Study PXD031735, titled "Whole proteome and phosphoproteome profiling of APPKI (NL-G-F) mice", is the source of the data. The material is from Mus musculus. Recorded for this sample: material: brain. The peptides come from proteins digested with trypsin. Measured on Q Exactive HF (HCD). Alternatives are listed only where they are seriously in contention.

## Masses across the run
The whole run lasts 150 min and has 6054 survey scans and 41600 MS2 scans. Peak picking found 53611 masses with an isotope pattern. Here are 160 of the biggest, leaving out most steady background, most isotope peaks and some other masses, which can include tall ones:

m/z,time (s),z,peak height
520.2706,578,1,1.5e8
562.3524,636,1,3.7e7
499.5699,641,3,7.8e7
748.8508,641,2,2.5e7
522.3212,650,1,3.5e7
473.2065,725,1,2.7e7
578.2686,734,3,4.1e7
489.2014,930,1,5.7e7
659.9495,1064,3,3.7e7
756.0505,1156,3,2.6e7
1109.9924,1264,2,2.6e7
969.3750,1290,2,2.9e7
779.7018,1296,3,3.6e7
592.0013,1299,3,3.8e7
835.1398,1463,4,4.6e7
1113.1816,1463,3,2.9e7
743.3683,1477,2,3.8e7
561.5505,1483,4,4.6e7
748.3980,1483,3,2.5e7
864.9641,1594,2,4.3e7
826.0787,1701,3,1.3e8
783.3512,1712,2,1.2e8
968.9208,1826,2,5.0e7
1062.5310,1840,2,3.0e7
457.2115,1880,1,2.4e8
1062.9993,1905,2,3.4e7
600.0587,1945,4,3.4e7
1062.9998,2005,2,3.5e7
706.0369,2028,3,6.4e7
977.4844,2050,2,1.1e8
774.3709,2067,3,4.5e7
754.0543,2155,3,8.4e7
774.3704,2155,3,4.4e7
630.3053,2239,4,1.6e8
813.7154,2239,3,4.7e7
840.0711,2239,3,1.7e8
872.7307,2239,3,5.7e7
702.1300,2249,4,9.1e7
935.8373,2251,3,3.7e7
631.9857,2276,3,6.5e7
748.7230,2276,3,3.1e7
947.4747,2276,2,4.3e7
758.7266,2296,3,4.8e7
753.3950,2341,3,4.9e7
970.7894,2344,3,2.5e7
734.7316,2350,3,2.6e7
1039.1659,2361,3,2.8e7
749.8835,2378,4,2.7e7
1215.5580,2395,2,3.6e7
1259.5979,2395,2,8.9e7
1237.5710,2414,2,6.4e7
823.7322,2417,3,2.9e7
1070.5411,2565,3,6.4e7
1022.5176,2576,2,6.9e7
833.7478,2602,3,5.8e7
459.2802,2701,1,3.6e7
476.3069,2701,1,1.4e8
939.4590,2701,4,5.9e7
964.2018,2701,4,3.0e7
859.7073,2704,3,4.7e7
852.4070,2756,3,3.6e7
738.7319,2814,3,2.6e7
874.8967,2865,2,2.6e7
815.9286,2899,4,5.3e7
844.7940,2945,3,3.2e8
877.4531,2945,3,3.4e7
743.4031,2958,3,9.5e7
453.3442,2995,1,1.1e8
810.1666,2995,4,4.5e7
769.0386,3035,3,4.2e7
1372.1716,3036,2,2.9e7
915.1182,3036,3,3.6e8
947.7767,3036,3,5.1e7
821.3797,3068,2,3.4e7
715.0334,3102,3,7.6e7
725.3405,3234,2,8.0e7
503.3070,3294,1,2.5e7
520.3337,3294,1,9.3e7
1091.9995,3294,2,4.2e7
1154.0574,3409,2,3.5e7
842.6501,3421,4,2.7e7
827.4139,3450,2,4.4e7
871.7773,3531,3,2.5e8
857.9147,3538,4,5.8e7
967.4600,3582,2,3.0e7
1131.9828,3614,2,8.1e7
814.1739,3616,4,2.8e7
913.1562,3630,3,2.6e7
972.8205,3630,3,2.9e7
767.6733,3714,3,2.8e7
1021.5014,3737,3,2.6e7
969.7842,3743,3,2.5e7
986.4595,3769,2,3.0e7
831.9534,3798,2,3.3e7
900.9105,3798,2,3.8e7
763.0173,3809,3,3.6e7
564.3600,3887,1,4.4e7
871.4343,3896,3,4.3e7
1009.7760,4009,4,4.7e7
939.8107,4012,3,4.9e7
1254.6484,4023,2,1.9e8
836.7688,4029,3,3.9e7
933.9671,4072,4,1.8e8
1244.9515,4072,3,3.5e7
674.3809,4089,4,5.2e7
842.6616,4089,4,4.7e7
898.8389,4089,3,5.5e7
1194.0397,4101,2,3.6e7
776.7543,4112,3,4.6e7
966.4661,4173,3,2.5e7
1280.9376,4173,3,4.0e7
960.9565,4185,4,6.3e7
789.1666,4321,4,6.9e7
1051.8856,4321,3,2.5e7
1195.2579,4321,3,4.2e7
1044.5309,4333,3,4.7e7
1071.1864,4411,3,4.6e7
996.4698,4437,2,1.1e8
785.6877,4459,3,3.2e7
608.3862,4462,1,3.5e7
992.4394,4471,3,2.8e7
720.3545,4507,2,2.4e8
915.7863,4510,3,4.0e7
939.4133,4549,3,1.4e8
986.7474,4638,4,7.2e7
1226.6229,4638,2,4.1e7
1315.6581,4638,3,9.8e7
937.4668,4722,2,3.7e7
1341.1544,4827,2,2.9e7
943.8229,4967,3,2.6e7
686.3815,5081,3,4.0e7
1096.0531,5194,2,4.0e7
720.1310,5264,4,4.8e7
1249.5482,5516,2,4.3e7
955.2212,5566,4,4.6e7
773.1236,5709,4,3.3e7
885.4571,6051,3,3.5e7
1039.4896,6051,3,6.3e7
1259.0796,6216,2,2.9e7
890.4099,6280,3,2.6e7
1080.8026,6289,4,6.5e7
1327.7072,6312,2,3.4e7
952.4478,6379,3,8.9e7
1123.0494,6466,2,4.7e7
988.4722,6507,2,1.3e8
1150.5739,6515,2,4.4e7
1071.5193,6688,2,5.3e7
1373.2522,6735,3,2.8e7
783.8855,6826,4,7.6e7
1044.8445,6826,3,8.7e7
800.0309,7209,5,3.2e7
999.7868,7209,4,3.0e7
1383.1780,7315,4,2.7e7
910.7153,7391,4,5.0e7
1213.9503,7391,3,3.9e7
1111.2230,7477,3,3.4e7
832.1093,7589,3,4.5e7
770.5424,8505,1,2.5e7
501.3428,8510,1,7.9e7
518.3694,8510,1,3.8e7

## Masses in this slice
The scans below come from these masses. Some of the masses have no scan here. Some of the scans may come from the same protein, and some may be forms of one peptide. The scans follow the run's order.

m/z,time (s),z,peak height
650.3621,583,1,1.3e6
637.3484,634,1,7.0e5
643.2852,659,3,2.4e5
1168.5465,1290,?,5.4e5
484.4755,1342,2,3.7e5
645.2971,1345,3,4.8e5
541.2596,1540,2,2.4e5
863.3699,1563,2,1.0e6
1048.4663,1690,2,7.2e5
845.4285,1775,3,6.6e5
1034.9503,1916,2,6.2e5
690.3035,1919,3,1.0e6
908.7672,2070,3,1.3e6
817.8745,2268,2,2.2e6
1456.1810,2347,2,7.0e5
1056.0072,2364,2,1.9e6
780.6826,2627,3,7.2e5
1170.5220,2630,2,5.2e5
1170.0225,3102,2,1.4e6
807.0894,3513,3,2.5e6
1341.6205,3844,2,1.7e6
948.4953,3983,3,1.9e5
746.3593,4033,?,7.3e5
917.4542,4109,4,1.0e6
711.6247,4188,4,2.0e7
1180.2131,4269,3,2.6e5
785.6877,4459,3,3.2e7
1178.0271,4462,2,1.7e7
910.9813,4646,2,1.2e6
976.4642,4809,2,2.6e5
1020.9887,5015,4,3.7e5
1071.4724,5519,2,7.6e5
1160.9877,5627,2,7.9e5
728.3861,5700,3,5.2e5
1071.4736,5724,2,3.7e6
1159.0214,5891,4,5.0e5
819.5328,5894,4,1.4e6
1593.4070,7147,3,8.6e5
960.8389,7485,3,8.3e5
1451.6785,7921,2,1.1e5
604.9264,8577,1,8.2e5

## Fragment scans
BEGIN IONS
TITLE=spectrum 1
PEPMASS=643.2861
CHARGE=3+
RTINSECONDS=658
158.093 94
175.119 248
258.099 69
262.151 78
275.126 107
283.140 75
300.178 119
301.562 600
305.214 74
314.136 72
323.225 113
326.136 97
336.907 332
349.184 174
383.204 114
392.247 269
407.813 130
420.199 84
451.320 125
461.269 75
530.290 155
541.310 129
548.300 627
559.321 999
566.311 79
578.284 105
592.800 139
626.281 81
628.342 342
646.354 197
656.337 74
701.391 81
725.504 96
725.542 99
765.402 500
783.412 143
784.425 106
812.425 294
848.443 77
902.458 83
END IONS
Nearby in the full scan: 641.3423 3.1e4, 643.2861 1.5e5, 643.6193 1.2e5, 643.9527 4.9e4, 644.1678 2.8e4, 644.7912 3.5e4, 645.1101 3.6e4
Interpretation: [TMTpro]-SSS[Phospho]PGQHHS[Phospho]PLSSR [80%]; alternatively [TMTpro]-SS[Phospho]SPGQHHS[Phospho]PLSSR [15%]
The peaks do not settle the modification site.
Fragment assignments (top candidate): 175.119 y1 | 262.151 y2 | 349.184 y3 | 559.321 y5 | 392.247 b1 | 158.093 y1-NH3 | 541.310 y5-H2O | 628.342 y6-H3PO4 | 765.402 y7-H3PO4 | 383.204 y7-H3PO4^2 | 902.458 y8-H3PO4 | 592.800 y11-H3PO4^2 | 461.269 b2-H2O | 548.300 b3-H3PO4 | 275.126 internal HH | 283.140 internal PGQ | 420.199 internal PGQH | 305.214 tag ion

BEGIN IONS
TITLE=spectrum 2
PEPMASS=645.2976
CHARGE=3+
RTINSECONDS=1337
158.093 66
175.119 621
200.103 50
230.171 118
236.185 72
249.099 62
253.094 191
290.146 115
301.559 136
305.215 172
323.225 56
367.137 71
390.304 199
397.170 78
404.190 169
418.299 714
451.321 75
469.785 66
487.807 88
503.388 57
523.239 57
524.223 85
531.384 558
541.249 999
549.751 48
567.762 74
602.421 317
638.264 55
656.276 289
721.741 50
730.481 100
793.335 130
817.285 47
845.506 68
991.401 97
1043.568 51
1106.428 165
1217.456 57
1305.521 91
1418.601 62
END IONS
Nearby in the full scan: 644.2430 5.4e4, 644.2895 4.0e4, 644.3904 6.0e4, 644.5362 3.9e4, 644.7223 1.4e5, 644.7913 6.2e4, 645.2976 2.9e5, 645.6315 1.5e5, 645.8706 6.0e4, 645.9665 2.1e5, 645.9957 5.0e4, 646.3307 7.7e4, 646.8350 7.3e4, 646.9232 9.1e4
Interpretation: [TMTpro]-LLAQDS[Phospho]EHDHNDR [99%]
Fragment assignments: 175.119 y1 | 290.146 y2 | 404.190 y3 | 541.249 y4 | 656.276 y5 | 793.335 y6 | 397.170 y6^2 | 418.299 b1 | 531.384 b2 | 602.421 b3 | 730.481 b4 | 845.506 b5 | 158.093 y1-NH3 | 523.239 y4-H2O | 524.223 y4-NH3 | 638.264 y5-H2O | 991.401 y8-H3PO4 | 1106.428 y9-H3PO4 | 1305.521 y11-H3PO4 | 1418.601 y12-H3PO4 | 1043.568 b7-H3PO4 | 390.304 a1 | 503.388 a2 | 200.103 internal AQ | 253.094 internal HD | 367.137 internal DHN | 305.215 tag ion

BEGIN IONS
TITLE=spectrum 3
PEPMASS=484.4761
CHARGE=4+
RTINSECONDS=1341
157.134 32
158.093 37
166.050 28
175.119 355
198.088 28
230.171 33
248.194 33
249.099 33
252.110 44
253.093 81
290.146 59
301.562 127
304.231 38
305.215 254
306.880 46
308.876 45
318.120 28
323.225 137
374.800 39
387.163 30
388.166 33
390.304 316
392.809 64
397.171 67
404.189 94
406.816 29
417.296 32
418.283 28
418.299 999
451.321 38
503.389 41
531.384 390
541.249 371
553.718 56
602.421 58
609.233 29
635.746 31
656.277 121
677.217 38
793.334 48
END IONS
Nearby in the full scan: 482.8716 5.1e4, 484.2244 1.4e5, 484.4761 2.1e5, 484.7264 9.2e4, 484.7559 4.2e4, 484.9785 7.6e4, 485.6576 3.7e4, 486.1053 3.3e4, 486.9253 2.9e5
Interpretation: [TMTpro]-LLAQDS[Phospho]EHDHNDR as its M+1 isotope [99%]
Fragment assignments: 175.119 y1 | 290.146 y2 | 404.189 y3 | 541.249 y4 | 656.277 y5 | 793.334 y6 | 397.171 y6^2 | 418.299 b1 | 531.384 b2 | 602.421 b3 | 158.093 y1-NH3 | 387.163 y3-NH3 | 388.166 y6-H2O^2 | 553.718 y9-H3PO4^2 | 390.304 a1 | 503.389 a2 | 252.110 internal HN | 253.093 internal HD | 305.215 tag ion

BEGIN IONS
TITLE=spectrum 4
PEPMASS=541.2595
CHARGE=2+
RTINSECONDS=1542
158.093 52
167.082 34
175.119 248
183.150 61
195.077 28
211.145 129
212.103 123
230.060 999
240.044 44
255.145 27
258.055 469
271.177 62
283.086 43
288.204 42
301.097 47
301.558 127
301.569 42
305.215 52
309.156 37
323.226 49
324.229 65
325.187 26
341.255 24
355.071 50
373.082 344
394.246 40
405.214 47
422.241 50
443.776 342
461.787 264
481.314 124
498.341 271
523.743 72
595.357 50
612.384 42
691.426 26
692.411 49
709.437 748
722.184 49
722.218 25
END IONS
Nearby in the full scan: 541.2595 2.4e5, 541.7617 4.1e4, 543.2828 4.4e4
Interpretation: [Acetyl]-MSS[Phospho]GVPLLR [35%]; alternatively [Acetyl]-MS[Phospho]SGVPLLR [10%]; alternatively something unlisted [55%]
The peaks do not settle the modification site.
Fragment assignments (top candidate): 175.119 y1 | 288.204 y2 | 498.341 y4 | 158.093 y1-NH3 | 271.177 y2-NH3 | 481.314 y4-NH3

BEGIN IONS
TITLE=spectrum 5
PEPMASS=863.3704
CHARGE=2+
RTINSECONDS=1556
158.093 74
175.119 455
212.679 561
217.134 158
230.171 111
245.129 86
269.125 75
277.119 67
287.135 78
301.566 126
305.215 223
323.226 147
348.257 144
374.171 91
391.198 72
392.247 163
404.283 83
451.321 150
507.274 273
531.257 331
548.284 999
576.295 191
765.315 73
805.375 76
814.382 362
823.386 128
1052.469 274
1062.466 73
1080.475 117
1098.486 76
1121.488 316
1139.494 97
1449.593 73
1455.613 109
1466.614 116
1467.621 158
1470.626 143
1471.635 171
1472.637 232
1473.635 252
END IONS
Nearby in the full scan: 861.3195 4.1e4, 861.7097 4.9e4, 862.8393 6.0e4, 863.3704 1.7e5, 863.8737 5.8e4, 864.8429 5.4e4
Interpretation: [TMTpro]-SDS[Phospho]GGSSSEPFER [90%]
Fragment assignments: 175.119 y1 | 548.284 y4 | 1052.469 y10 | 392.247 b1 | 507.274 b2 | 158.093 y1-NH3 | 287.135 y2-NH3 | 531.257 y4-NH3 | 374.171 y6-NH3^2 | 1121.488 y11-H3PO4 | 576.295 b3-H3PO4 | 1080.475 b9-H3PO4 | 814.382 precursor-H3PO4^2 | 217.134 internal PF-CO | 245.129 internal PF | 277.119 internal FE | 305.215 tag ion

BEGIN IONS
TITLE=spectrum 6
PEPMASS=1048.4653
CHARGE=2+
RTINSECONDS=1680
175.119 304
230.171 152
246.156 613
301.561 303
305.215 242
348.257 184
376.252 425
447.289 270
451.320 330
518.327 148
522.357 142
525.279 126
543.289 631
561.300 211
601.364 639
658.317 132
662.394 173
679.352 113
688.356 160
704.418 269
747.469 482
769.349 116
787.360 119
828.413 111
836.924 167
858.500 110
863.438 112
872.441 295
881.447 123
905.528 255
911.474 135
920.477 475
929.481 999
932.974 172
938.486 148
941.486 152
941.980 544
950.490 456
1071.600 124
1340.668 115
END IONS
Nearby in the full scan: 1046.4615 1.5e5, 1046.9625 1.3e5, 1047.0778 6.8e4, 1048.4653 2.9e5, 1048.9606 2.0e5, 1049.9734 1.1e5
Interpretation: [TMTpro]-GWRPS[Phospho]SREDS[Phospho]VEAR [45%]; alternatively [TMTpro]-GWRPSS[Phospho]REDS[Phospho]VEAR [45%]
The peaks do not settle the modification site.
Fragment assignments (top candidate): 175.119 y1 | 246.156 y2 | 704.418 b3 | 1340.668 b8 | 543.289 y5-H3PO4 | 658.317 y6-H3PO4 | 787.360 y7-H3PO4 | 679.352 b9-H3PO4^2 | 305.215 tag ion

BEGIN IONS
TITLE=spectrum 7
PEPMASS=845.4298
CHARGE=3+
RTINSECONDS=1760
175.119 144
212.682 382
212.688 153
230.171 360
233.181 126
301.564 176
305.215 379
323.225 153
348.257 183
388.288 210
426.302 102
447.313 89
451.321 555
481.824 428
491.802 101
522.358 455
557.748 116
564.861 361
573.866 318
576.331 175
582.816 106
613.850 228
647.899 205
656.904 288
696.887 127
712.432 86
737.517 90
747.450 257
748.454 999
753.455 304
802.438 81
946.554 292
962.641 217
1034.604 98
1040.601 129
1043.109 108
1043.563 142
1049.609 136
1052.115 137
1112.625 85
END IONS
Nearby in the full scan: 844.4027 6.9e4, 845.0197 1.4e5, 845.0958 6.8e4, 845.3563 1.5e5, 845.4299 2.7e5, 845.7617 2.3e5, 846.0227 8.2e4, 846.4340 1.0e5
Interpretation: [TMTpro]-K[TMTpro]RS[Phospho]PS[Phospho]PS[Phospho]PTPEAK[TMTpro] [95%]
Fragment assignments: 451.321 y1 | 522.358 y2 | 748.454 y4 | 946.554 y6 | 737.517 b1 | 447.313 b2^2 | 1112.625 y8-H3PO4 | 962.641 b3-H3PO4 | 481.824 b3-H3PO4^2 | 613.850 b5-H3PO4^2 | 305.215 tag ion

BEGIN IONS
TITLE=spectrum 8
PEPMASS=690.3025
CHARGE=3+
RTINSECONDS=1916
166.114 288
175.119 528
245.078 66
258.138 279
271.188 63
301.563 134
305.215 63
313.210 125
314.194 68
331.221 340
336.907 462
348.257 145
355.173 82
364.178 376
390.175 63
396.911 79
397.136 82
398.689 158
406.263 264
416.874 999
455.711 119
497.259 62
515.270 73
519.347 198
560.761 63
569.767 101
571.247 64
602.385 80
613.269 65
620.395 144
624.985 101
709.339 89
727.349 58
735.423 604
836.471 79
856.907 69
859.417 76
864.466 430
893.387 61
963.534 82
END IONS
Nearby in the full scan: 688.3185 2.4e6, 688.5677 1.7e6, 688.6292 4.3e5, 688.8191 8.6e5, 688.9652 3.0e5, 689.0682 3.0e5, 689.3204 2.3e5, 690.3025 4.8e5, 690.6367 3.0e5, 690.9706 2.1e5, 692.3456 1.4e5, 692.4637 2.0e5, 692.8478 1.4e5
Interpretation: [TMTpro]-TLTDEVNS[Phospho]PDS[Phospho]DRR [99%]
Fragment assignments: 175.119 y1 | 331.221 y2 | 166.114 y2^2 | 406.263 b1 | 519.347 b2 | 620.395 b3 | 735.423 b4 | 864.466 b5 | 963.534 b6 | 313.210 y2-H2O | 314.194 y2-NH3 | 515.270 y4-H3PO4 | 258.138 y4-H3PO4^2 | 727.349 y6-H3PO4 | 364.178 y6-H3PO4^2 | 602.385 b3-H2O | 836.471 a5 | 245.078 internal DE | 305.215 tag ion

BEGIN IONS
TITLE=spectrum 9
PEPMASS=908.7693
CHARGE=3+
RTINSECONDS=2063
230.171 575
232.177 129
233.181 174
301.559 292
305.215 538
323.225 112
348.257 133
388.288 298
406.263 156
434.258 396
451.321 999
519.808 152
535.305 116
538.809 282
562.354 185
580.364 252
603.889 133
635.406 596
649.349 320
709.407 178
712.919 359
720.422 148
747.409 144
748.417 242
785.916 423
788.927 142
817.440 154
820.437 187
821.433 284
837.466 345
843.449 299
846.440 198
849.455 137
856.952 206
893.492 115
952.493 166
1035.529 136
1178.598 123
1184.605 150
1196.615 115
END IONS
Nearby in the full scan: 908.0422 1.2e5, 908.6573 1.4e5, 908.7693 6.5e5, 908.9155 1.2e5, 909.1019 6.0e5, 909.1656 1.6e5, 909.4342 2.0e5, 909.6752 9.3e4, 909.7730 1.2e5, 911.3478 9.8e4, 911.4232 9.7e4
Interpretation: [TMTpro]-ETNVS[Phospho]K[TMTpro]EDT[Phospho]DQEEK[TMTpro] [99%]
Fragment assignments: 451.321 y1 | 580.364 y2 | 709.407 y3 | 837.466 y4 | 952.493 y5 | 434.258 b1 | 535.305 b2 | 649.349 b3 | 748.417 b4 | 562.354 y2-H2O | 820.437 y4-NH3 | 1035.529 y6-H3PO4 | 817.440 b5-H3PO4 | 747.409 b8-H3PO4^2 | 406.263 a1 | 720.422 a4 | 305.215 tag ion

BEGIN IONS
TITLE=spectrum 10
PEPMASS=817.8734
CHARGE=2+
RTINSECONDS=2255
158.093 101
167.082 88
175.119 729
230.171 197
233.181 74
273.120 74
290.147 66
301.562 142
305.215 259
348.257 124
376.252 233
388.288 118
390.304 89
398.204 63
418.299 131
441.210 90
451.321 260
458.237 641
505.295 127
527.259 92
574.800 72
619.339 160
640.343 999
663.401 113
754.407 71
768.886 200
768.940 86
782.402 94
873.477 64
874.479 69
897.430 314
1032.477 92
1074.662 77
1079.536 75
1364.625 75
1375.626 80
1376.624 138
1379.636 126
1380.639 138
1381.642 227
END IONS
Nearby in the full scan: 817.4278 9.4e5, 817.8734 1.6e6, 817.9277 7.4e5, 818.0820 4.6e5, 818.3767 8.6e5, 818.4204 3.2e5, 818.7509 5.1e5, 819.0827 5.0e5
Interpretation: [TMTpro]-AENYDIS[Phospho]PADR [99%]
Fragment assignments: 175.119 y1 | 290.147 y2 | 458.237 y4 | 376.252 b1 | 505.295 b2 | 619.339 b3 | 782.402 b4 | 897.430 b5 | 158.093 y1-NH3 | 273.120 y2-NH3 | 441.210 y4-NH3 | 527.259 y5-H3PO4 | 640.343 y6-H3PO4 | 1032.477 y9-H3PO4 | 1079.536 b7-H3PO4 | 348.257 a1 | 754.407 a4 | 768.886 precursor-H3PO4^2 | 305.215 tag ion

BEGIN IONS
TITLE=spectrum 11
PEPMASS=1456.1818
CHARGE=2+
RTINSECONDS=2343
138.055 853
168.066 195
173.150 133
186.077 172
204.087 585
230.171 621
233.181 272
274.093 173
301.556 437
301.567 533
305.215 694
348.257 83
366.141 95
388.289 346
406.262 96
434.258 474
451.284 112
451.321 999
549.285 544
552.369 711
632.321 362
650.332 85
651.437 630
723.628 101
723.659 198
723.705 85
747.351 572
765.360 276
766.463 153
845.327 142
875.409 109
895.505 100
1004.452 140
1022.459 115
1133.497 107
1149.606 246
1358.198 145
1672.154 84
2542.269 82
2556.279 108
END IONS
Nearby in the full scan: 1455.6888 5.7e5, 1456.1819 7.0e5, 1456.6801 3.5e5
Interpretation: [TMTpro]-EDT[Phospho]DQEEK[TMTpro]AS[Phospho]NEDVTK[TMTpro] as its M+1 isotope [99%]
Fragment assignments: 451.321 y1 | 552.369 y2 | 651.437 y3 | 766.463 y4 | 895.505 y5 | 434.258 b1 | 549.285 b2 | 845.327 b4 | 1149.606 y8-H3PO4 | 632.321 b3-H3PO4 | 747.351 b4-H3PO4 | 875.409 b5-H3PO4 | 1004.452 b6-H3PO4 | 1133.497 b7-H3PO4 | 406.262 a1 | 305.215 tag ion

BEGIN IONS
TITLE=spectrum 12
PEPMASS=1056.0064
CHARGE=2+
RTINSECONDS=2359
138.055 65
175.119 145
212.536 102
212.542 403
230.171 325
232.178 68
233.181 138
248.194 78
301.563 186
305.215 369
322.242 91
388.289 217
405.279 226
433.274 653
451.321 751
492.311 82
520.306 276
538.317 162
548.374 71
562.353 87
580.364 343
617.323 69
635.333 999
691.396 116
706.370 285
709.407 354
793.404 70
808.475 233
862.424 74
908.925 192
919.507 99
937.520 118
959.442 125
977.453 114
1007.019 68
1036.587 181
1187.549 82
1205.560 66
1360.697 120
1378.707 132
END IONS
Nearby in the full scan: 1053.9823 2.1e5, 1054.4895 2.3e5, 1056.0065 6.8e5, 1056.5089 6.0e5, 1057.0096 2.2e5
Interpretation: [TMTpro]-QS[Phospho]N[Deamidated]ASSDVEVEEK[TMTpro] [85%]; alternatively something unlisted [15%]
Fragment assignments: 451.321 y1 | 580.364 y2 | 709.407 y3 | 808.475 y4 | 937.520 y5 | 1036.587 y6 | 433.274 b1 | 562.353 y2-H2O | 691.396 y3-H2O | 919.507 y5-H2O | 1378.707 y10-H2O | 617.323 b3-H3PO4 | 862.424 b6-H3PO4 | 977.453 b7-H3PO4 | 1205.560 b9-H3PO4 | 405.279 a1 | 1007.019 precursor-H3PO4^2 | 305.215 tag ion

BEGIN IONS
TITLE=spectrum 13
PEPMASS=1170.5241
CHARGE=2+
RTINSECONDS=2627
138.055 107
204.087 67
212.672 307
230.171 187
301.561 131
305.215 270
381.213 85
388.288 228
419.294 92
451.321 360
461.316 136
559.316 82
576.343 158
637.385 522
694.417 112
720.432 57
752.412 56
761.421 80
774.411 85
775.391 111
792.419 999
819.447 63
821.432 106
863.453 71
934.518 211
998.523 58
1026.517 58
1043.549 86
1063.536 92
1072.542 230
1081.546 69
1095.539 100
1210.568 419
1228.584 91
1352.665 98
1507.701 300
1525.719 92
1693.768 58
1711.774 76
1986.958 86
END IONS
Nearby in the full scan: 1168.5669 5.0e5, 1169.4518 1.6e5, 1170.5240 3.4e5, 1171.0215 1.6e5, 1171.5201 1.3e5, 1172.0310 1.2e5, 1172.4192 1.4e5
Interpretation: [TMTpro]-RDTDAYS[Phospho]DLS[Phospho]DGEK[TMTpro] [99%]
Fragment assignments: 451.321 y1 | 637.385 y3 | 752.412 y4 | 461.316 b1 | 576.343 b2 | 792.419 b4 | 863.453 b5 | 1026.517 b6 | 821.432 y5-H3PO4 | 934.518 y6-H3PO4 | 559.316 b2-NH3 | 774.411 b4-H2O | 775.391 b4-NH3 | 1095.539 b7-H3PO4 | 1210.568 b8-H3PO4 | 998.523 a6 | 305.215 tag ion

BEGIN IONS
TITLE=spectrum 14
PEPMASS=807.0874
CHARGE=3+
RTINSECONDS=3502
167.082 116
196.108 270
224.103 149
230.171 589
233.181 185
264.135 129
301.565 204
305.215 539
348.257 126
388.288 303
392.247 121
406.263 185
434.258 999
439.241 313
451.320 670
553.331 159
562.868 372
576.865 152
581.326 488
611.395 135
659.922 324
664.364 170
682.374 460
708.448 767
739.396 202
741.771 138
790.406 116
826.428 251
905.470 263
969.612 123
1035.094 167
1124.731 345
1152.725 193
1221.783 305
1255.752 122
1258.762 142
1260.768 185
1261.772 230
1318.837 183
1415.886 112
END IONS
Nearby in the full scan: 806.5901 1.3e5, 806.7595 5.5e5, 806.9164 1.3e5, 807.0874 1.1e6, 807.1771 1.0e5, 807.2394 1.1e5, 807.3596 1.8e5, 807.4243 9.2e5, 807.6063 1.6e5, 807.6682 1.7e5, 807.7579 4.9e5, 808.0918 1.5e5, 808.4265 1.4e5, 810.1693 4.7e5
Interpretation: [TMTpro]-EFTGS[Phospho]PPPS[Phospho]ATK[TMTpro]K[TMTpro] [70%]; alternatively [TMTpro]-EFTGS[Phospho]PPPSAT[Phospho]K[TMTpro]K[TMTpro] [25%]
The peaks do not settle the modification site.
Fragment assignments (top candidate): 451.320 y1 | 434.258 b1 | 581.326 b2 | 682.374 b3 | 739.396 b4 | 1124.731 y5-H3PO4 | 562.868 y5-H3PO4^2 | 1221.783 y6-H3PO4 | 611.395 y6-H3PO4^2 | 1318.837 y7-H3PO4 | 659.922 y7-H3PO4^2 | 1415.886 y8-H3PO4 | 708.448 y8-H3PO4^2 | 664.364 b3-H2O | 905.470 b6-H3PO4 | 406.263 a1 | 553.331 a2 | 305.215 tag ion

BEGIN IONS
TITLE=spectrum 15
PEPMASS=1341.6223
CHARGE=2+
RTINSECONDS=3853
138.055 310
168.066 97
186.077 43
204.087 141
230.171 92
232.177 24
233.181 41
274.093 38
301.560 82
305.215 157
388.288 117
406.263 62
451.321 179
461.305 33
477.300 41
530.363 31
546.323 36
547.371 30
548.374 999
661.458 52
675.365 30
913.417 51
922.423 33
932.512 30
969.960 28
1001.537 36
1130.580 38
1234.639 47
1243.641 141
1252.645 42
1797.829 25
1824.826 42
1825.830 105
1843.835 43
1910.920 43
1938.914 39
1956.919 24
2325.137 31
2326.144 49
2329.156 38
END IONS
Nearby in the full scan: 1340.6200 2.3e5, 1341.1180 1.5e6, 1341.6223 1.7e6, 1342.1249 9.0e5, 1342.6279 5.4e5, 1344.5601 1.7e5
Interpretation: [TMTpro]-TAS[Phospho]ETRSEGS[Phospho]EYEEIPK[TMTpro] as its M+1 isotope [25%]; alternatively [TMTpro]-TAS[Phospho]ETRS[Phospho]EGSEYEEIPK[TMTpro] as its M+1 isotope [25%]; alternatively [TMTpro]-TAS[Phospho]ETRSEGSEY[Phospho]EEIPK[TMTpro] as its M+1 isotope [20%]; alternatively something unlisted [30%]
The peaks do not settle the modification site.
Fragment assignments (top candidate): 451.321 y1 | 548.374 y2 | 661.458 y3 | 406.263 b1 | 477.300 b2 | 530.363 y2-H2O | 546.323 b3-H3PO4 | 675.365 b4-H3PO4 | 932.512 b6-H3PO4 | 305.215 tag ion

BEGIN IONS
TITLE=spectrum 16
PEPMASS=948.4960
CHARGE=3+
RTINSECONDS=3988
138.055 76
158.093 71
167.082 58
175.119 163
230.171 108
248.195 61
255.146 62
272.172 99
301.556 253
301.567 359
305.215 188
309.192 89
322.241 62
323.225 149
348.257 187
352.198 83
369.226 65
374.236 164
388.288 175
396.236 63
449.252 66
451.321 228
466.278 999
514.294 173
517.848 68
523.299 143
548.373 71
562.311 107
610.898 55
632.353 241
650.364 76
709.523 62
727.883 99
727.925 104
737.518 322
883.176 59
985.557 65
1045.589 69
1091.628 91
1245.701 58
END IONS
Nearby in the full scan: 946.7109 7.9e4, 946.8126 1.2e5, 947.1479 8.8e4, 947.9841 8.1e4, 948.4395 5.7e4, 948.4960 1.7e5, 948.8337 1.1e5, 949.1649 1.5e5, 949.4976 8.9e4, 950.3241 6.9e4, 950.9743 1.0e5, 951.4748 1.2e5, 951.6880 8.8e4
Interpretation: [TMTpro]-K[TMTpro]PLSVSPS[Phospho]TDGLRS[Phospho]PSPPPR [30%]; alternatively [TMTpro]-K[TMTpro]PLSVSPST[Phospho]DGLRS[Phospho]PSPPPR [20%]; alternatively [TMTpro]-K[TMTpro]PLSVSPS[Phospho]TDGLRSPS[Phospho]PPPR [15%]; alternatively [TMTpro]-K[TMTpro]PLSVSPST[Phospho]DGLRSPS[Phospho]PPPR [10%]; alternatively something unlisted [25%]
The peaks do not settle the modification site.
Fragment assignments (top candidate): 175.119 y1 | 272.172 y2 | 369.226 y3 | 466.278 y4 | 650.364 y6 | 737.518 b1 | 517.848 b4^2 | 610.898 b6^2 | 158.093 y1-NH3 | 255.146 y2-NH3 | 352.198 y3-NH3 | 449.252 y4-NH3 | 632.353 y6-H2O | 1045.589 y10-H3PO4 | 523.299 y10-H3PO4^2 | 709.523 a1 | 305.215 tag ion

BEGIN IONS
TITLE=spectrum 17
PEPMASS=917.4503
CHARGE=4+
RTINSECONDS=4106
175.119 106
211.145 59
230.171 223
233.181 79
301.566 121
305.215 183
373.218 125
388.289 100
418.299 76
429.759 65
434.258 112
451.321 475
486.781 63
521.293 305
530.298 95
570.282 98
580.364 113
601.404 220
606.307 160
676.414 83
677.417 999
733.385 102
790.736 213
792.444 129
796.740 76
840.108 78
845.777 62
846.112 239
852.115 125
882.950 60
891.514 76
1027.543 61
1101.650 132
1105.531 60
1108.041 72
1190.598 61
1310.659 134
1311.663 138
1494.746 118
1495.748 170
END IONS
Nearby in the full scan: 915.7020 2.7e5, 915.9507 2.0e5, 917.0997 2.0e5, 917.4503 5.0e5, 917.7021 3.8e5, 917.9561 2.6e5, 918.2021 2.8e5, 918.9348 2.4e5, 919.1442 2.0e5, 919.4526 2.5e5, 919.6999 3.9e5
Interpretation: [TMTpro]-EGDSEK[TMTpro]ES[Phospho]EK[TMTpro]S[Phospho]DGDPIVDPEK[TMTpro] [30%]; alternatively [TMTpro]-EGDS[Phospho]EK[TMTpro]ES[Phospho]EK[TMTpro]SDGDPIVDPEK[TMTpro] [30%]; alternatively [TMTpro]-EGDS[Phospho]EK[TMTpro]ESEK[TMTpro]S[Phospho]DGDPIVDPEK[TMTpro] [30%]
The peaks do not settle the modification site.
Fragment assignments (top candidate): 451.321 y1 | 580.364 y2 | 677.417 y3 | 792.444 y4 | 891.514 y5 | 1101.650 y7 | 434.258 b1 | 606.307 b3 | 305.215 tag ion

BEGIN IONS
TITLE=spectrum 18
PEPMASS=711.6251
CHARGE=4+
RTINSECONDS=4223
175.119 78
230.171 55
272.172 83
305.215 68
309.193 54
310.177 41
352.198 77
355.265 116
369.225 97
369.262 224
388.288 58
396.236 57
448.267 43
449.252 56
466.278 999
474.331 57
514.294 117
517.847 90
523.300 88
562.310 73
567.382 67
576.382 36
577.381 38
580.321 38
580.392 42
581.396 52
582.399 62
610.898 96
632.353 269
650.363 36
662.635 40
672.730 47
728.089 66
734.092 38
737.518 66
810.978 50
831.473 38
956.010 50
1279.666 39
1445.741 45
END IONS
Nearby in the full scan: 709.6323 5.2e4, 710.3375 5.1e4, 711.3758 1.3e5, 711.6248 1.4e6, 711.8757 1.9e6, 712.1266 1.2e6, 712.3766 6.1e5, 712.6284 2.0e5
Interpretation: [TMTpro]-K[TMTpro]PLSVSPSTDGLRS[Phospho]PS[Phospho]PPPR [25%]; alternatively [TMTpro]-K[TMTpro]PLSVS[Phospho]PSTDGLRS[Phospho]PSPPPR [20%]; alternatively [TMTpro]-K[TMTpro]PLSVS[Phospho]PSTDGLRSPS[Phospho]PPPR [15%]; alternatively [TMTpro]-K[TMTpro]PLSVSPS[Phospho]TDGLRS[Phospho]PSPPPR [10%]; alternatively something unlisted [30%]
The peaks do not settle the modification site.
Fragment assignments (top candidate): 175.119 y1 | 272.172 y2 | 369.225 y3 | 466.278 y4 | 737.518 b1 | 369.262 b1^2 | 474.331 b3^2 | 517.847 b4^2 | 567.382 b5^2 | 610.898 b6^2 | 810.978 b10^2 | 352.198 y3-NH3 | 448.267 y4-H2O | 449.252 y4-NH3 | 632.353 y6-H3PO4 | 305.215 tag ion

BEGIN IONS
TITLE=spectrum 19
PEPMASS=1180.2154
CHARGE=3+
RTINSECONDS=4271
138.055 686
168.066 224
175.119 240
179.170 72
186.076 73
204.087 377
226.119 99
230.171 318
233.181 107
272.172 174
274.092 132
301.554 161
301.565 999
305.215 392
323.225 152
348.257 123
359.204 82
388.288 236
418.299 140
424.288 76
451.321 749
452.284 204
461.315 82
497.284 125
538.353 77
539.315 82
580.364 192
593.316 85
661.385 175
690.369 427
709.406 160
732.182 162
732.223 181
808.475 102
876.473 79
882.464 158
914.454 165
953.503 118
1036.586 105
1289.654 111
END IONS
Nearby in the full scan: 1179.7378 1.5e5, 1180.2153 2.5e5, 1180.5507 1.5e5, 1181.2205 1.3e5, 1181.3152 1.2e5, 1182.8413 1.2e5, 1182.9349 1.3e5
Interpretation: [TMTpro]-FSSQQAS[Phospho]TK[TMTpro]QSNAS[Phospho]S[Phospho]DVEVEEK[TMTpro] [15%]; alternatively [TMTpro]-FSSQQAS[Phospho]TK[TMTpro]QS[Phospho]NAS[Phospho]SDVEVEEK[TMTpro] [10%]; alternatively [TMTpro]-FSSQQAS[Phospho]TK[TMTpro]QS[Phospho]NASS[Phospho]DVEVEEK[TMTpro] [10%]; alternatively [TMTpro]-FSSQQAS[Phospho]T[Phospho]K[TMTpro]QSNAS[Phospho]SDVEVEEK[TMTpro] [10%]; alternatively something unlisted [55%]
The peaks do not settle the modification site.
Fragment assignments (top candidate): 451.321 y1 | 580.364 y2 | 709.406 y3 | 808.475 y4 | 1036.586 y6 | 452.284 b1 | 539.315 b2 | 882.464 b5 | 953.503 b6 | 424.288 a1 | 305.215 tag ion

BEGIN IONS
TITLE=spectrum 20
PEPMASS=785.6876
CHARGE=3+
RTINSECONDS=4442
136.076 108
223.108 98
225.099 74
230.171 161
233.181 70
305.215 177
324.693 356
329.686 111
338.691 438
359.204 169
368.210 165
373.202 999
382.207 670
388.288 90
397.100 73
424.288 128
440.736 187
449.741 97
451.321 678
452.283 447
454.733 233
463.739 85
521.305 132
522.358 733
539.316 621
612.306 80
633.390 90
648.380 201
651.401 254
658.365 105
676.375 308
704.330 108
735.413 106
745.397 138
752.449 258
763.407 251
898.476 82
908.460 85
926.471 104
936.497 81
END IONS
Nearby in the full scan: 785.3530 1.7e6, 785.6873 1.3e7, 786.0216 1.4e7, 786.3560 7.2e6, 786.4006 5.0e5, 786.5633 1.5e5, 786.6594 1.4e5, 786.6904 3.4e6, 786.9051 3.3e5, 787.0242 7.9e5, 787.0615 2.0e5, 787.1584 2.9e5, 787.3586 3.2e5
Interpretation: [TMTpro]-FSHSYLS[Phospho]DS[Phospho]DTEAK[TMTpro] [98%]
Fragment assignments: 451.321 y1 | 522.358 y2 | 651.401 y3 | 752.449 y4 | 452.283 b1 | 539.316 b2 | 676.375 b3 | 338.691 b3^2 | 763.407 b4 | 382.207 b4^2 | 926.471 b5 | 463.739 b5^2 | 633.390 y3-H2O | 936.497 y6-H3PO4 | 521.305 b2-H2O | 658.365 b3-H2O | 329.686 b3-H2O^2 | 745.397 b4-H2O | 373.202 b4-H2O^2 | 908.460 b5-H2O | 454.733 b5-H2O^2 | 612.306 b8-H3PO4^2 | 424.288 a1 | 648.380 a3 | 735.413 a4 | 898.476 a5 | 225.099 internal SH | 136.076 immonium Y | 305.215 tag ion

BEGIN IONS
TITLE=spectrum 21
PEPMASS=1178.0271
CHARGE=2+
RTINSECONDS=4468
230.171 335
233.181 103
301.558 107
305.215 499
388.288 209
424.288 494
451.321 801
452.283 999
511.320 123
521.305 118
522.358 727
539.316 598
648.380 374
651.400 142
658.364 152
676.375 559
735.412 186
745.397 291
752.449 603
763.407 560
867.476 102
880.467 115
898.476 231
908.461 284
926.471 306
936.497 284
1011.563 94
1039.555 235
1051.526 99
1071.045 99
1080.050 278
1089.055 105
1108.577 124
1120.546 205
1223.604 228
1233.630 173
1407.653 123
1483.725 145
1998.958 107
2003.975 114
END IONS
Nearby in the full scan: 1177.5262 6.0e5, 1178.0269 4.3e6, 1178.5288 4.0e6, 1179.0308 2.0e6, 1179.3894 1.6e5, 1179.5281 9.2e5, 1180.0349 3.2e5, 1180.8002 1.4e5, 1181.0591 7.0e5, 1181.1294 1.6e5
Same neutral mass as scan 20, in a different charge state and at about the same time. Recurring here: scan 20's b2, b3, b4, b5, y1, y2, y3 and y4.
Interpretation: [TMTpro]-FSHSYLS[Phospho]DS[Phospho]DTEAK[TMTpro] [99%]
Fragment assignments: 451.321 y1 | 522.358 y2 | 651.400 y3 | 752.449 y4 | 867.476 y5 | 452.283 b1 | 539.316 b2 | 676.375 b3 | 763.407 b4 | 926.471 b5 | 1039.555 b6 | 936.497 y6-H3PO4 | 1051.526 y7-H3PO4 | 521.305 b2-H2O | 658.364 b3-H2O | 745.397 b4-H2O | 908.461 b5-H2O | 1108.577 b7-H3PO4 | 1223.604 b8-H3PO4 | 424.288 a1 | 511.320 a2 | 648.380 a3 | 735.412 a4 | 898.476 a5 | 1011.563 a6 | 305.215 tag ion

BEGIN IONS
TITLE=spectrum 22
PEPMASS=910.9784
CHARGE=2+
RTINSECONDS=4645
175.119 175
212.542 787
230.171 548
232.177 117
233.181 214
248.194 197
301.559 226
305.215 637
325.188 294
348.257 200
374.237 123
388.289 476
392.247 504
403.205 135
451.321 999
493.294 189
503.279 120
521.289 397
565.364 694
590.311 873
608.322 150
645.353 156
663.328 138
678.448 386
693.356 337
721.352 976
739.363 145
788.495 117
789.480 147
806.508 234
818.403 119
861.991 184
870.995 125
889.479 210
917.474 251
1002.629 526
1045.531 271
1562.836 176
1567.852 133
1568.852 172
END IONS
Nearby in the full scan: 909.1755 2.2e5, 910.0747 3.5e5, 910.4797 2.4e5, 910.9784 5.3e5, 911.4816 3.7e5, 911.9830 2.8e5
Interpretation: [TMTpro]-SES[Phospho]MPVQLNK[TMTpro] [99%]
Fragment assignments: 451.321 y1 | 565.364 y2 | 678.448 y3 | 806.508 y4 | 1002.629 y6 | 392.247 b1 | 521.289 b2 | 788.495 y4-H2O | 789.480 y4-NH3 | 503.279 b2-H2O | 590.311 b3-H3PO4 | 721.352 b4-H3PO4 | 818.403 b5-H3PO4 | 917.474 b6-H3PO4 | 1045.531 b7-H3PO4 | 493.294 a2 | 861.991 precursor-H3PO4^2 | 325.188 internal PVQ | 305.215 tag ion

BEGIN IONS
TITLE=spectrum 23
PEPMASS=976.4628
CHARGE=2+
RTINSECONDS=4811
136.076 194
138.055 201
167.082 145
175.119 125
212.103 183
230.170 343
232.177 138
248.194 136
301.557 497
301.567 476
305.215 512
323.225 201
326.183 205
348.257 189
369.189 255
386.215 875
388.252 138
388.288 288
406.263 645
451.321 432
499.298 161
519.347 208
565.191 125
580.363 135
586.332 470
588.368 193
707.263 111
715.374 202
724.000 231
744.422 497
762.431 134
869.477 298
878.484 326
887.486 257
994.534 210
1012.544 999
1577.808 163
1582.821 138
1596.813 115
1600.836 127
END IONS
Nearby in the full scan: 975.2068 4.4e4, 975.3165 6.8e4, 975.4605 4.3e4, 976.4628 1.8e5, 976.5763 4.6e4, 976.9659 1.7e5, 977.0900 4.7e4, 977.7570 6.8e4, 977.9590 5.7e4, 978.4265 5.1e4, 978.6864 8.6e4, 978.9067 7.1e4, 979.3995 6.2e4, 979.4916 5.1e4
Interpretation: [TMTpro]-TIS[Phospho]SS[Phospho]PSIESLPGGR [60%]; alternatively [TMTpro]-TISS[Phospho]S[Phospho]PSIESLPGGR [15%]; alternatively [TMTpro]-TIS[Phospho]SSPS[Phospho]IESLPGGR [10%]; alternatively [TMTpro]-TIS[Phospho]S[Phospho]SPSIESLPGGR [5%]
The peaks do not settle the modification site.
Fragment assignments (top candidate): 175.119 y1 | 386.215 y4 | 499.298 y5 | 586.332 y6 | 715.374 y7 | 1012.544 y10 | 406.263 b1 | 519.347 b2 | 369.189 y4-NH3 | 994.534 y10-H2O | 588.368 b3-H3PO4 | 212.103 internal PGG | 305.215 tag ion

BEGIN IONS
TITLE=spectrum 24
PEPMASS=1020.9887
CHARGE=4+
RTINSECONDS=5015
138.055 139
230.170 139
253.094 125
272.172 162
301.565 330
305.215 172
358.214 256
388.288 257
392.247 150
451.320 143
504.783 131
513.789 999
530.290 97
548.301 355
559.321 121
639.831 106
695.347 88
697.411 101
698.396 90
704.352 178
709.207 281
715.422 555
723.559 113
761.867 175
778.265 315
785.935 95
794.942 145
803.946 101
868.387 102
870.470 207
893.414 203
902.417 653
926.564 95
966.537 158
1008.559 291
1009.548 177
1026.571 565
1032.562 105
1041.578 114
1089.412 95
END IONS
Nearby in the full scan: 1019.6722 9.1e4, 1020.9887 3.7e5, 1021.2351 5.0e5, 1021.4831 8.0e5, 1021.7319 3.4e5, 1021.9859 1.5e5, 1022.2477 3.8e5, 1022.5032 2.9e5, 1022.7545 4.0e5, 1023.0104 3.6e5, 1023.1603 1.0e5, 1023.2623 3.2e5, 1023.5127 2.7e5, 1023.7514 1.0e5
Interpretation: [TMTpro]-SSS[Phospho]PTSHWK[TMTpro]PLAPDPS[Phospho]DDEHDPVDSISRPR [65%]; alternatively [TMTpro]-SS[Phospho]SPTSHWK[TMTpro]PLAPDPS[Phospho]DDEHDPVDSISRPR [15%]; alternatively something unlisted [20%]
The peaks do not settle the modification site.
Fragment assignments (top candidate): 272.172 y2 | 715.422 y6 | 358.214 y6^2 | 1026.571 y9 | 513.789 y9^2 | 639.831 y11^2 | 704.352 y12^2 | 761.867 y13^2 | 392.247 b1 | 697.411 y6-H2O | 698.396 y6-NH3 | 1008.559 y9-H2O | 1009.548 y9-NH3 | 504.783 y9-H2O^2 | 695.347 y12-H2O^2 | 902.417 y16-H3PO4^2 | 548.301 b3-H3PO4 | 794.942 b9-H3PO4^2 | 253.094 internal HD | 1041.578 internal PTSHWK[TMTpro] | 305.215 tag ion

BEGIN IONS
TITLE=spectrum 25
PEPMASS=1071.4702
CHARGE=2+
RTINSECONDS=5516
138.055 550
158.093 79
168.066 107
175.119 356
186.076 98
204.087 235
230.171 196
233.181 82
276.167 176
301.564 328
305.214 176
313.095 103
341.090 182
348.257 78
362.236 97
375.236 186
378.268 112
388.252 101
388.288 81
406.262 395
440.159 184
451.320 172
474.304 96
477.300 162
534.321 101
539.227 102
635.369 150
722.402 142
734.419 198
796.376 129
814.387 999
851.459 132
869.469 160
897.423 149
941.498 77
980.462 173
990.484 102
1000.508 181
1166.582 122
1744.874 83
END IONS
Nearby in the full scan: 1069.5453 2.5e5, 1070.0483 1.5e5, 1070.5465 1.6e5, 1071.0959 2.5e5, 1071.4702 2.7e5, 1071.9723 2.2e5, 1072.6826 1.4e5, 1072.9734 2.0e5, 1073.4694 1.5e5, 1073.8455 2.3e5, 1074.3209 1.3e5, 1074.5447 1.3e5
Interpretation: [TMTpro]-TAGTSFMM[Oxidation]T[Phospho]PY[Phospho]VVTR [90%]; alternatively [TMTpro]-TAGTSFM[Oxidation]MT[Phospho]PY[Phospho]VVTR [5%]
The peaks do not settle the modification site.
Fragment assignments (top candidate): 175.119 y1 | 276.167 y2 | 375.236 y3 | 474.304 y4 | 814.387 y6 | 406.262 b1 | 477.300 b2 | 534.321 b3 | 635.369 b4 | 722.402 b5 | 869.469 b6 | 1000.508 b7 | 158.093 y1-NH3 | 796.376 y6-H2O | 897.423 y7-H3PO4 | 851.459 b6-H2O | 378.268 a1 | 313.095 internal PY[Phospho]-CO | 341.090 internal PY[Phospho] | 440.159 internal PY[Phospho]V | 539.227 internal PY[Phospho]VV | 305.214 tag ion

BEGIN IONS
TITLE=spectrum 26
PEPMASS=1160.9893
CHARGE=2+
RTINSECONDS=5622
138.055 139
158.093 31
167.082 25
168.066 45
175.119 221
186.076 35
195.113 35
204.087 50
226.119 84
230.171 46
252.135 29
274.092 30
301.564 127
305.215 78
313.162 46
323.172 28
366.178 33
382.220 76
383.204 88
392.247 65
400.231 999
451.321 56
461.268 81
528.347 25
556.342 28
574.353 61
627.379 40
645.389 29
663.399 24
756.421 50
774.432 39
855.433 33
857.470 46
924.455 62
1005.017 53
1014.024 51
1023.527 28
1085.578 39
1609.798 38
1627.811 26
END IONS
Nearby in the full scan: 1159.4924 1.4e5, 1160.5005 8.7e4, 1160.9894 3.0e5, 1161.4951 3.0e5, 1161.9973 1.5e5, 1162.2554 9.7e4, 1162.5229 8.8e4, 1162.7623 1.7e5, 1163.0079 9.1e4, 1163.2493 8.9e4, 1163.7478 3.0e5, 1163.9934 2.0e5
Interpretation: [TMTpro]-SS[Phospho]LAETLDS[Phospho]TGS[Phospho]LDPQR [30%]; alternatively [TMTpro]-SS[Phospho]LAETLDS[Phospho]T[Phospho]GSLDPQR [25%]; alternatively [TMTpro]-SS[Phospho]LAET[Phospho]LDSTGS[Phospho]LDPQR [15%]; alternatively [TMTpro]-SS[Phospho]LAET[Phospho]LDST[Phospho]GSLDPQR [10%]; alternatively something unlisted [20%]
The peaks do not settle the modification site.
Fragment assignments (top candidate): 175.119 y1 | 400.231 y3 | 392.247 b1 | 158.093 y1-NH3 | 382.220 y3-H2O | 383.204 y3-NH3 | 855.433 y8-H3PO4 | 461.268 b2-H3PO4 | 574.353 b3-H3PO4 | 645.389 b4-H3PO4 | 774.432 b5-H3PO4 | 226.119 internal PQ | 305.215 tag ion

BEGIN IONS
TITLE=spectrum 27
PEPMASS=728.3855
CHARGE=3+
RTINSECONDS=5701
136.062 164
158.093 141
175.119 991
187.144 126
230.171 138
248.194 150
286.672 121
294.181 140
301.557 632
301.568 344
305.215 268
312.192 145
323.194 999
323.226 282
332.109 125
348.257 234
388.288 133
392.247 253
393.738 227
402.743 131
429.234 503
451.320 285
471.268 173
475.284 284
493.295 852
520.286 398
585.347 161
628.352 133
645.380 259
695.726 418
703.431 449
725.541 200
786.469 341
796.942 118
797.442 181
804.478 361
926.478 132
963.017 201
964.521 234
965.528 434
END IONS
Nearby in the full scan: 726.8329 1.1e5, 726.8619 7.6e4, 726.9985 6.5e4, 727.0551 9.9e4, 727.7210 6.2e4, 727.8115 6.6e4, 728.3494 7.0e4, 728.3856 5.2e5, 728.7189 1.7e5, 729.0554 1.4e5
Interpretation: [TMTpro]-STPLTLEIS[Phospho]PDNSLRR [99%]
Fragment assignments: 175.119 y1 | 645.380 y5 | 323.194 y5^2 | 429.234 y7^2 | 392.247 b1 | 493.295 b2 | 703.431 b4 | 804.478 b5 | 158.093 y1-NH3 | 628.352 y5-NH3 | 926.478 y8-H3PO4 | 520.286 y9-H3PO4^2 | 796.942 y14-H3PO4^2 | 475.284 b2-H2O | 786.469 b5-H2O | 695.726 precursor-H3PO4^3 | 294.181 internal TPL-H2O | 312.192 internal TPL | 471.268 internal NSLR | 305.215 tag ion | 797.442 y14-H3PO4^2 isotope

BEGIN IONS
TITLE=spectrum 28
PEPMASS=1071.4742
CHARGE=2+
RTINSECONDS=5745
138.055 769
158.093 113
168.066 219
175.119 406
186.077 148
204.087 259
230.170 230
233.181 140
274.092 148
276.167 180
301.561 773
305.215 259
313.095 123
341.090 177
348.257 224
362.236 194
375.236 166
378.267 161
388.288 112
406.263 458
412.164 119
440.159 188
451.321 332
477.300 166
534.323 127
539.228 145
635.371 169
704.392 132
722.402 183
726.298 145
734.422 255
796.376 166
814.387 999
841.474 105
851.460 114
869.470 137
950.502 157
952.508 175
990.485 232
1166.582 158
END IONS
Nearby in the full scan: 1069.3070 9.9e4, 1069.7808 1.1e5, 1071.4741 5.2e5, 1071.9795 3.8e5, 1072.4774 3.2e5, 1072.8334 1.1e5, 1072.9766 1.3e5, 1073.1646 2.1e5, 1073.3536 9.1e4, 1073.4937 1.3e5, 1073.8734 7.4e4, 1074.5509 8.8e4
The same precursor as scan 25, but 4 min later. A modification may sit on another residue here, which would move the fragments between the two sites. Shared peaks include scan 25's b3, b4, b5, b6, y1, y2, y3 and y6.
Interpretation: [TMTpro]-TAGTSFM[Oxidation]MT[Phospho]PY[Phospho]VVTR [50%]; alternatively [TMTpro]-TAGTSFMM[Oxidation]T[Phospho]PY[Phospho]VVTR [45%]
The peaks do not settle the modification site.
Fragment assignments (top candidate): 175.119 y1 | 276.167 y2 | 375.236 y3 | 814.387 y6 | 406.263 b1 | 477.300 b2 | 534.323 b3 | 635.371 b4 | 722.402 b5 | 869.470 b6 | 158.093 y1-NH3 | 796.376 y6-H2O | 704.392 b5-H2O | 851.460 b6-H2O | 952.508 b7-CH4SO | 378.267 a1 | 841.474 a6 | 440.159 internal PY[Phospho]V | 539.228 internal PY[Phospho]VV | 305.215 tag ion

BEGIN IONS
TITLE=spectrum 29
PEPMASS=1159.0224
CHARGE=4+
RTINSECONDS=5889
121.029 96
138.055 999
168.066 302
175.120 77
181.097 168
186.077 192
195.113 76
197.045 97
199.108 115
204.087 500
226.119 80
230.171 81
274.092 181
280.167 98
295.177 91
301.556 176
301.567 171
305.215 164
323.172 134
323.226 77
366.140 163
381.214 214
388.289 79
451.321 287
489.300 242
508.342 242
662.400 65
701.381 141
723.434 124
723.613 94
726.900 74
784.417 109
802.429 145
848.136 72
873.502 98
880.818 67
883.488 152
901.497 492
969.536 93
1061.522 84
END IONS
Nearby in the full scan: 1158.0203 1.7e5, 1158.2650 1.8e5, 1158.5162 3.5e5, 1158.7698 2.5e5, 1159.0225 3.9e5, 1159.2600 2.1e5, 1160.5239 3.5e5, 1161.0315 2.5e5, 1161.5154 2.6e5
Interpretation: unassigned

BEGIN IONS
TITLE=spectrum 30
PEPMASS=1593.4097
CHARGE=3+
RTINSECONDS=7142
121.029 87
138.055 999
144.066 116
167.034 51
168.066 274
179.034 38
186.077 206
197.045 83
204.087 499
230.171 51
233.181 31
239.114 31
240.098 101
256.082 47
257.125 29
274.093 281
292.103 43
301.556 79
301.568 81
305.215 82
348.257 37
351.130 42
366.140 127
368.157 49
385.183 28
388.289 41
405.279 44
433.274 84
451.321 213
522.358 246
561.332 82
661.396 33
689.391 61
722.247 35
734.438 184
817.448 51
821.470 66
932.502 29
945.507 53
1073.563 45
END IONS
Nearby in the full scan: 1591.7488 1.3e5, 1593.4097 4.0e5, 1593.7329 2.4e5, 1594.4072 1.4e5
Interpretation: [TMTpro]-QQQQQQQQQQQEQQHSSFEDELS[Phospho]EVFENQSPDAK[TMTpro] as its M+1 isotope [30%]; alternatively [TMTpro]-QQQQQQQQQQQEQQHS[Phospho]SFEDELSEVFENQSPDAK[TMTpro] as its M+1 isotope [25%]; alternatively [TMTpro]-QQQQQQQQQQQEQQHSS[Phospho]FEDELSEVFENQSPDAK[TMTpro] as its M+1 isotope [25%]; alternatively something unlisted [20%]
The peaks do not settle the modification site.
Fragment assignments (top candidate): 451.321 y1 | 522.358 y2 | 734.438 y4 | 821.470 y5 | 433.274 b1 | 561.332 b2 | 689.391 b3 | 817.448 b4 | 945.507 b5 | 1073.563 b6 | 932.502 y6-NH3 | 405.279 a1 | 661.396 a3 | 385.183 internal QQQ | 305.215 tag ion

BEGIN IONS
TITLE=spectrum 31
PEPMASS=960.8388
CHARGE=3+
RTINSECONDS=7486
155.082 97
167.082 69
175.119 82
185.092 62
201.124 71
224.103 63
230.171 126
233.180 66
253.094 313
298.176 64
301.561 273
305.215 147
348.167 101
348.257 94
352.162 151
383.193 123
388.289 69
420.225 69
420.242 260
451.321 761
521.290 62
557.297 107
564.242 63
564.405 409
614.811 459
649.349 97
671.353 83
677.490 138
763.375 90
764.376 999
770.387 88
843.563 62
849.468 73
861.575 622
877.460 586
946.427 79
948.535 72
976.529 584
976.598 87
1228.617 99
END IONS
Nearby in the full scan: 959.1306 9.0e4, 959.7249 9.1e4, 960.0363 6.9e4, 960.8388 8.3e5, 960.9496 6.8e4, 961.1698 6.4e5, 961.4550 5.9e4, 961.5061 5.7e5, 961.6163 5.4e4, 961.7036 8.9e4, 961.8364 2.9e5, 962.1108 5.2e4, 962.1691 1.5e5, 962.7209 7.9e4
Interpretation: [TMTpro]-DTQDIVHDLES[Phospho]PGIDPSIIK[TMTpro] [99%]
Fragment assignments: 451.321 y1 | 564.405 y2 | 677.490 y3 | 861.575 y5 | 976.598 y6 | 420.242 b1 | 521.290 b2 | 649.349 b3 | 764.376 b4 | 877.460 b5 | 976.529 b6 | 557.297 b7^2 | 1228.617 b8 | 614.811 b8^2 | 671.353 b9^2 | 843.563 y5-H2O | 770.387 b11-H3PO4^2 | 849.468 a5 | 948.535 a6 | 155.082 internal PG | 167.082 internal PS-H2O | 185.092 internal PS | 201.124 internal SI | 253.094 internal HD | 298.176 internal PSI | 352.162 internal VHD | 383.193 internal PGID | 305.215 tag ion

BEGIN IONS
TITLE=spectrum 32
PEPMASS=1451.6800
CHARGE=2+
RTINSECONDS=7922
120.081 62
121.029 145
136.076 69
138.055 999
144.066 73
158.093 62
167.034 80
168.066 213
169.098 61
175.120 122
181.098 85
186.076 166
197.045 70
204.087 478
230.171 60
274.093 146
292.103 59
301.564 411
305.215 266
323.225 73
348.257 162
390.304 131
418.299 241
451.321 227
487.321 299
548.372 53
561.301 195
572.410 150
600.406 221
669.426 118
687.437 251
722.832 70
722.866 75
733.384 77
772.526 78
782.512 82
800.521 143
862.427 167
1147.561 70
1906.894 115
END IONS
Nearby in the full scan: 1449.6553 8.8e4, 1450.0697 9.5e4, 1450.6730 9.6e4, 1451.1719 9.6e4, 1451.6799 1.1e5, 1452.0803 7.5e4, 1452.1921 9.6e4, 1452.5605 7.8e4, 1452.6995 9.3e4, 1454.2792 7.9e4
Interpretation: [TMTpro]-LS[Phospho]ISLPSYES[Phospho]LTGLDEATPTSTR [35%]; alternatively [TMTpro]-LS[Phospho]ISLPSYESLT[Phospho]GLDEATPTSTR [20%]; alternatively [TMTpro]-LS[Phospho]ISLPS[Phospho]YESLTGLDEATPTSTR [20%]; alternatively [TMTpro]-LS[Phospho]ISLPSY[Phospho]ESLTGLDEATPTSTR [5%]; alternatively something unlisted [20%]
The peaks do not settle the modification site.
Fragment assignments (top candidate): 175.120 y1 | 561.301 y5 | 733.384 y7 | 862.427 y8 | 1147.561 y11 | 418.299 b1 | 158.093 y1-NH3 | 1906.894 y18-H3PO4 | 487.321 b2-H3PO4 | 600.406 b3-H3PO4 | 687.437 b4-H3PO4 | 800.521 b5-H3PO4 | 390.304 a1 | 136.076 immonium Y | 305.215 tag ion

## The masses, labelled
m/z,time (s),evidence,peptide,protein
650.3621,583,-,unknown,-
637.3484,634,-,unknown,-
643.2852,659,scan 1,[TMTpro]-SSS[Phospho]PGQHHS[Phospho]PLSSR (site uncertain),Zc3h13
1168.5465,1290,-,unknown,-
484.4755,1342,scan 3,[TMTpro]-LLAQDS[Phospho]EHDHNDR as its M+1 isotope,Cacnb3
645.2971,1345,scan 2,[TMTpro]-LLAQDS[Phospho]EHDHNDR,Cacnb3
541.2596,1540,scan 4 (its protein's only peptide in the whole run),[Acetyl]-MSS[Phospho]GVPLLR (only a guess),"Tmem273, if the peptide is right (rests on one peptide)"
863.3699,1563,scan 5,[TMTpro]-SDS[Phospho]GGSSSEPFER,Prrc2a
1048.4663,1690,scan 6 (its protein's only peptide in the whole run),[TMTpro]-GWRPS[Phospho]SREDS[Phospho]VEAR (site uncertain),Chga (rests on one peptide)
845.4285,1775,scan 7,[TMTpro]-K[TMTpro]RS[Phospho]PS[Phospho]PS[Phospho]PTPEAK[TMTpro],Smarcc2
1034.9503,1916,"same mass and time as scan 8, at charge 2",[TMTpro]-TLTDEVNS[Phospho]PDS[Phospho]DRR,Smarcc2
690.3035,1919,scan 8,[TMTpro]-TLTDEVNS[Phospho]PDS[Phospho]DRR,Smarcc2
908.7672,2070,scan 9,[TMTpro]-ETNVS[Phospho]K[TMTpro]EDT[Phospho]DQEEK[TMTpro],Psip1
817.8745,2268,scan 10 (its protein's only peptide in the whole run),[TMTpro]-AENYDIS[Phospho]PADR,Uba1 (rests on one peptide)
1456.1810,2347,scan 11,[TMTpro]-EDT[Phospho]DQEEK[TMTpro]AS[Phospho]NEDVTK[TMTpro] as its M+1 isotope,Psip1
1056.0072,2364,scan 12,[TMTpro]-QS[Phospho]N[Deamidated]ASSDVEVEEK[TMTpro],Psip1
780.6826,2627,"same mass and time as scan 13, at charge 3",[TMTpro]-RDTDAYS[Phospho]DLS[Phospho]DGEK[TMTpro],Fam131b
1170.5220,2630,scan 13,[TMTpro]-RDTDAYS[Phospho]DLS[Phospho]DGEK[TMTpro],Fam131b
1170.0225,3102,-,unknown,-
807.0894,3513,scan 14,[TMTpro]-EFTGS[Phospho]PPPS[Phospho]ATK[TMTpro]K[TMTpro] (site uncertain),Tbc1d5
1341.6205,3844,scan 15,[TMTpro]-TAS[Phospho]ETRSEGS[Phospho]EYEEIPK[TMTpro] as its M+1 isotope (only a guess),"Prrc2a, if the peptide is right"
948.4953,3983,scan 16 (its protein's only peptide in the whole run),[TMTpro]-K[TMTpro]PLSVSPS[Phospho]TDGLRS[Phospho]PSPPPR (only a guess),"Sorbs2 (or a close relative), if the peptide is right (rests on one peptide)"
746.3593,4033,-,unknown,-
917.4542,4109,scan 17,[TMTpro]-EGDSEK[TMTpro]ES[Phospho]EK[TMTpro]S[Phospho]DGDPIVDPEK[TMTpro] (site uncertain),Smarcc2
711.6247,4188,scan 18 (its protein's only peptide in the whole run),[TMTpro]-K[TMTpro]PLSVSPSTDGLRS[Phospho]PS[Phospho]PPPR (only a guess),"Sorbs2 (or a close relative), if the peptide is right (rests on one peptide)"
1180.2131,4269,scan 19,[TMTpro]-FSSQQAS[Phospho]TK[TMTpro]QSNAS[Phospho]S[Phospho]DVEVEEK[TMTpro] (only a guess),"Psip1, if the peptide is right"
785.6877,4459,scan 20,[TMTpro]-FSHSYLS[Phospho]DS[Phospho]DTEAK[TMTpro],Myo18a
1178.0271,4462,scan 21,[TMTpro]-FSHSYLS[Phospho]DS[Phospho]DTEAK[TMTpro],Myo18a
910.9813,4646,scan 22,[TMTpro]-SES[Phospho]MPVQLNK[TMTpro],Tbc1d5
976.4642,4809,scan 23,[TMTpro]-TIS[Phospho]SS[Phospho]PSIESLPGGR (site uncertain),Tbc1d5
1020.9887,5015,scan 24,[TMTpro]-SSS[Phospho]PTSHWK[TMTpro]PLAPDPS[Phospho]DDEHDPVDSISRPR (uncertain),"Myo18a, if the peptide is right"
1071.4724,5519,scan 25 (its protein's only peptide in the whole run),[TMTpro]-TAGTSFMM[Oxidation]T[Phospho]PY[Phospho]VVTR (site uncertain),Mapk8 (or a close relative) (rests on one peptide)
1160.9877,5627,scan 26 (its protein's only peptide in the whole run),[TMTpro]-SS[Phospho]LAETLDS[Phospho]TGS[Phospho]LDPQR (site uncertain),Slc23a2 (rests on one peptide)
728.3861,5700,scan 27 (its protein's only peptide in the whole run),[TMTpro]-STPLTLEIS[Phospho]PDNSLRR,Pdzrn3 (rests on one peptide)
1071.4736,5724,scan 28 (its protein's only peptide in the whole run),[TMTpro]-TAGTSFM[Oxidation]MT[Phospho]PY[Phospho]VVTR (site uncertain),Mapk8 (or a close relative) (rests on one peptide)
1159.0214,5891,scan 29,unknown,-
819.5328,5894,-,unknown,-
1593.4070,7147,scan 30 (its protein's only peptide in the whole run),[TMTpro]-QQQQQQQQQQQEQQHSSFEDELS[Phospho]EVFENQSPDAK[TMTpro] as its M+1 isotope (site uncertain),Chga (rests on one peptide)
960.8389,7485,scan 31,[TMTpro]-DTQDIVHDLES[Phospho]PGIDPSIIK[TMTpro],Macf1
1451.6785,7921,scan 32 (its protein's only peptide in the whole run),[TMTpro]-LS[Phospho]ISLPSYES[Phospho]LTGLDEATPTSTR (site uncertain),Tmem51 (rests on one peptide)
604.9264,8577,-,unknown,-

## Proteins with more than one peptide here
- Scans 6 and 30: 2 peptides of Chromogranin-A (Chga, P26339). These scans cover residues 103-136 and 405-418 of its 463 residues.
- Scans 7, 8 and 17: 3 peptides of SWI/SNF complex subunit SMARCC2 (Smarcc2, Q6PDG5). These scans cover residues 276-289, 300-312 and 803-823 of its 1213 residues.
- Scans 9, 11 and 12: 3 peptides of PC4 and SFRS1-interacting protein (Psip1, Q99JF8). These scans cover residues 101-135 of its 528 residues. Scan 19 may belong here too.
- Scans 14, 22 and 23: 3 peptides of TBC1 domain family member 5 (Tbc1d5, Q80XQ2). These scans cover residues 544-553 and 559-586 of its 815 residues.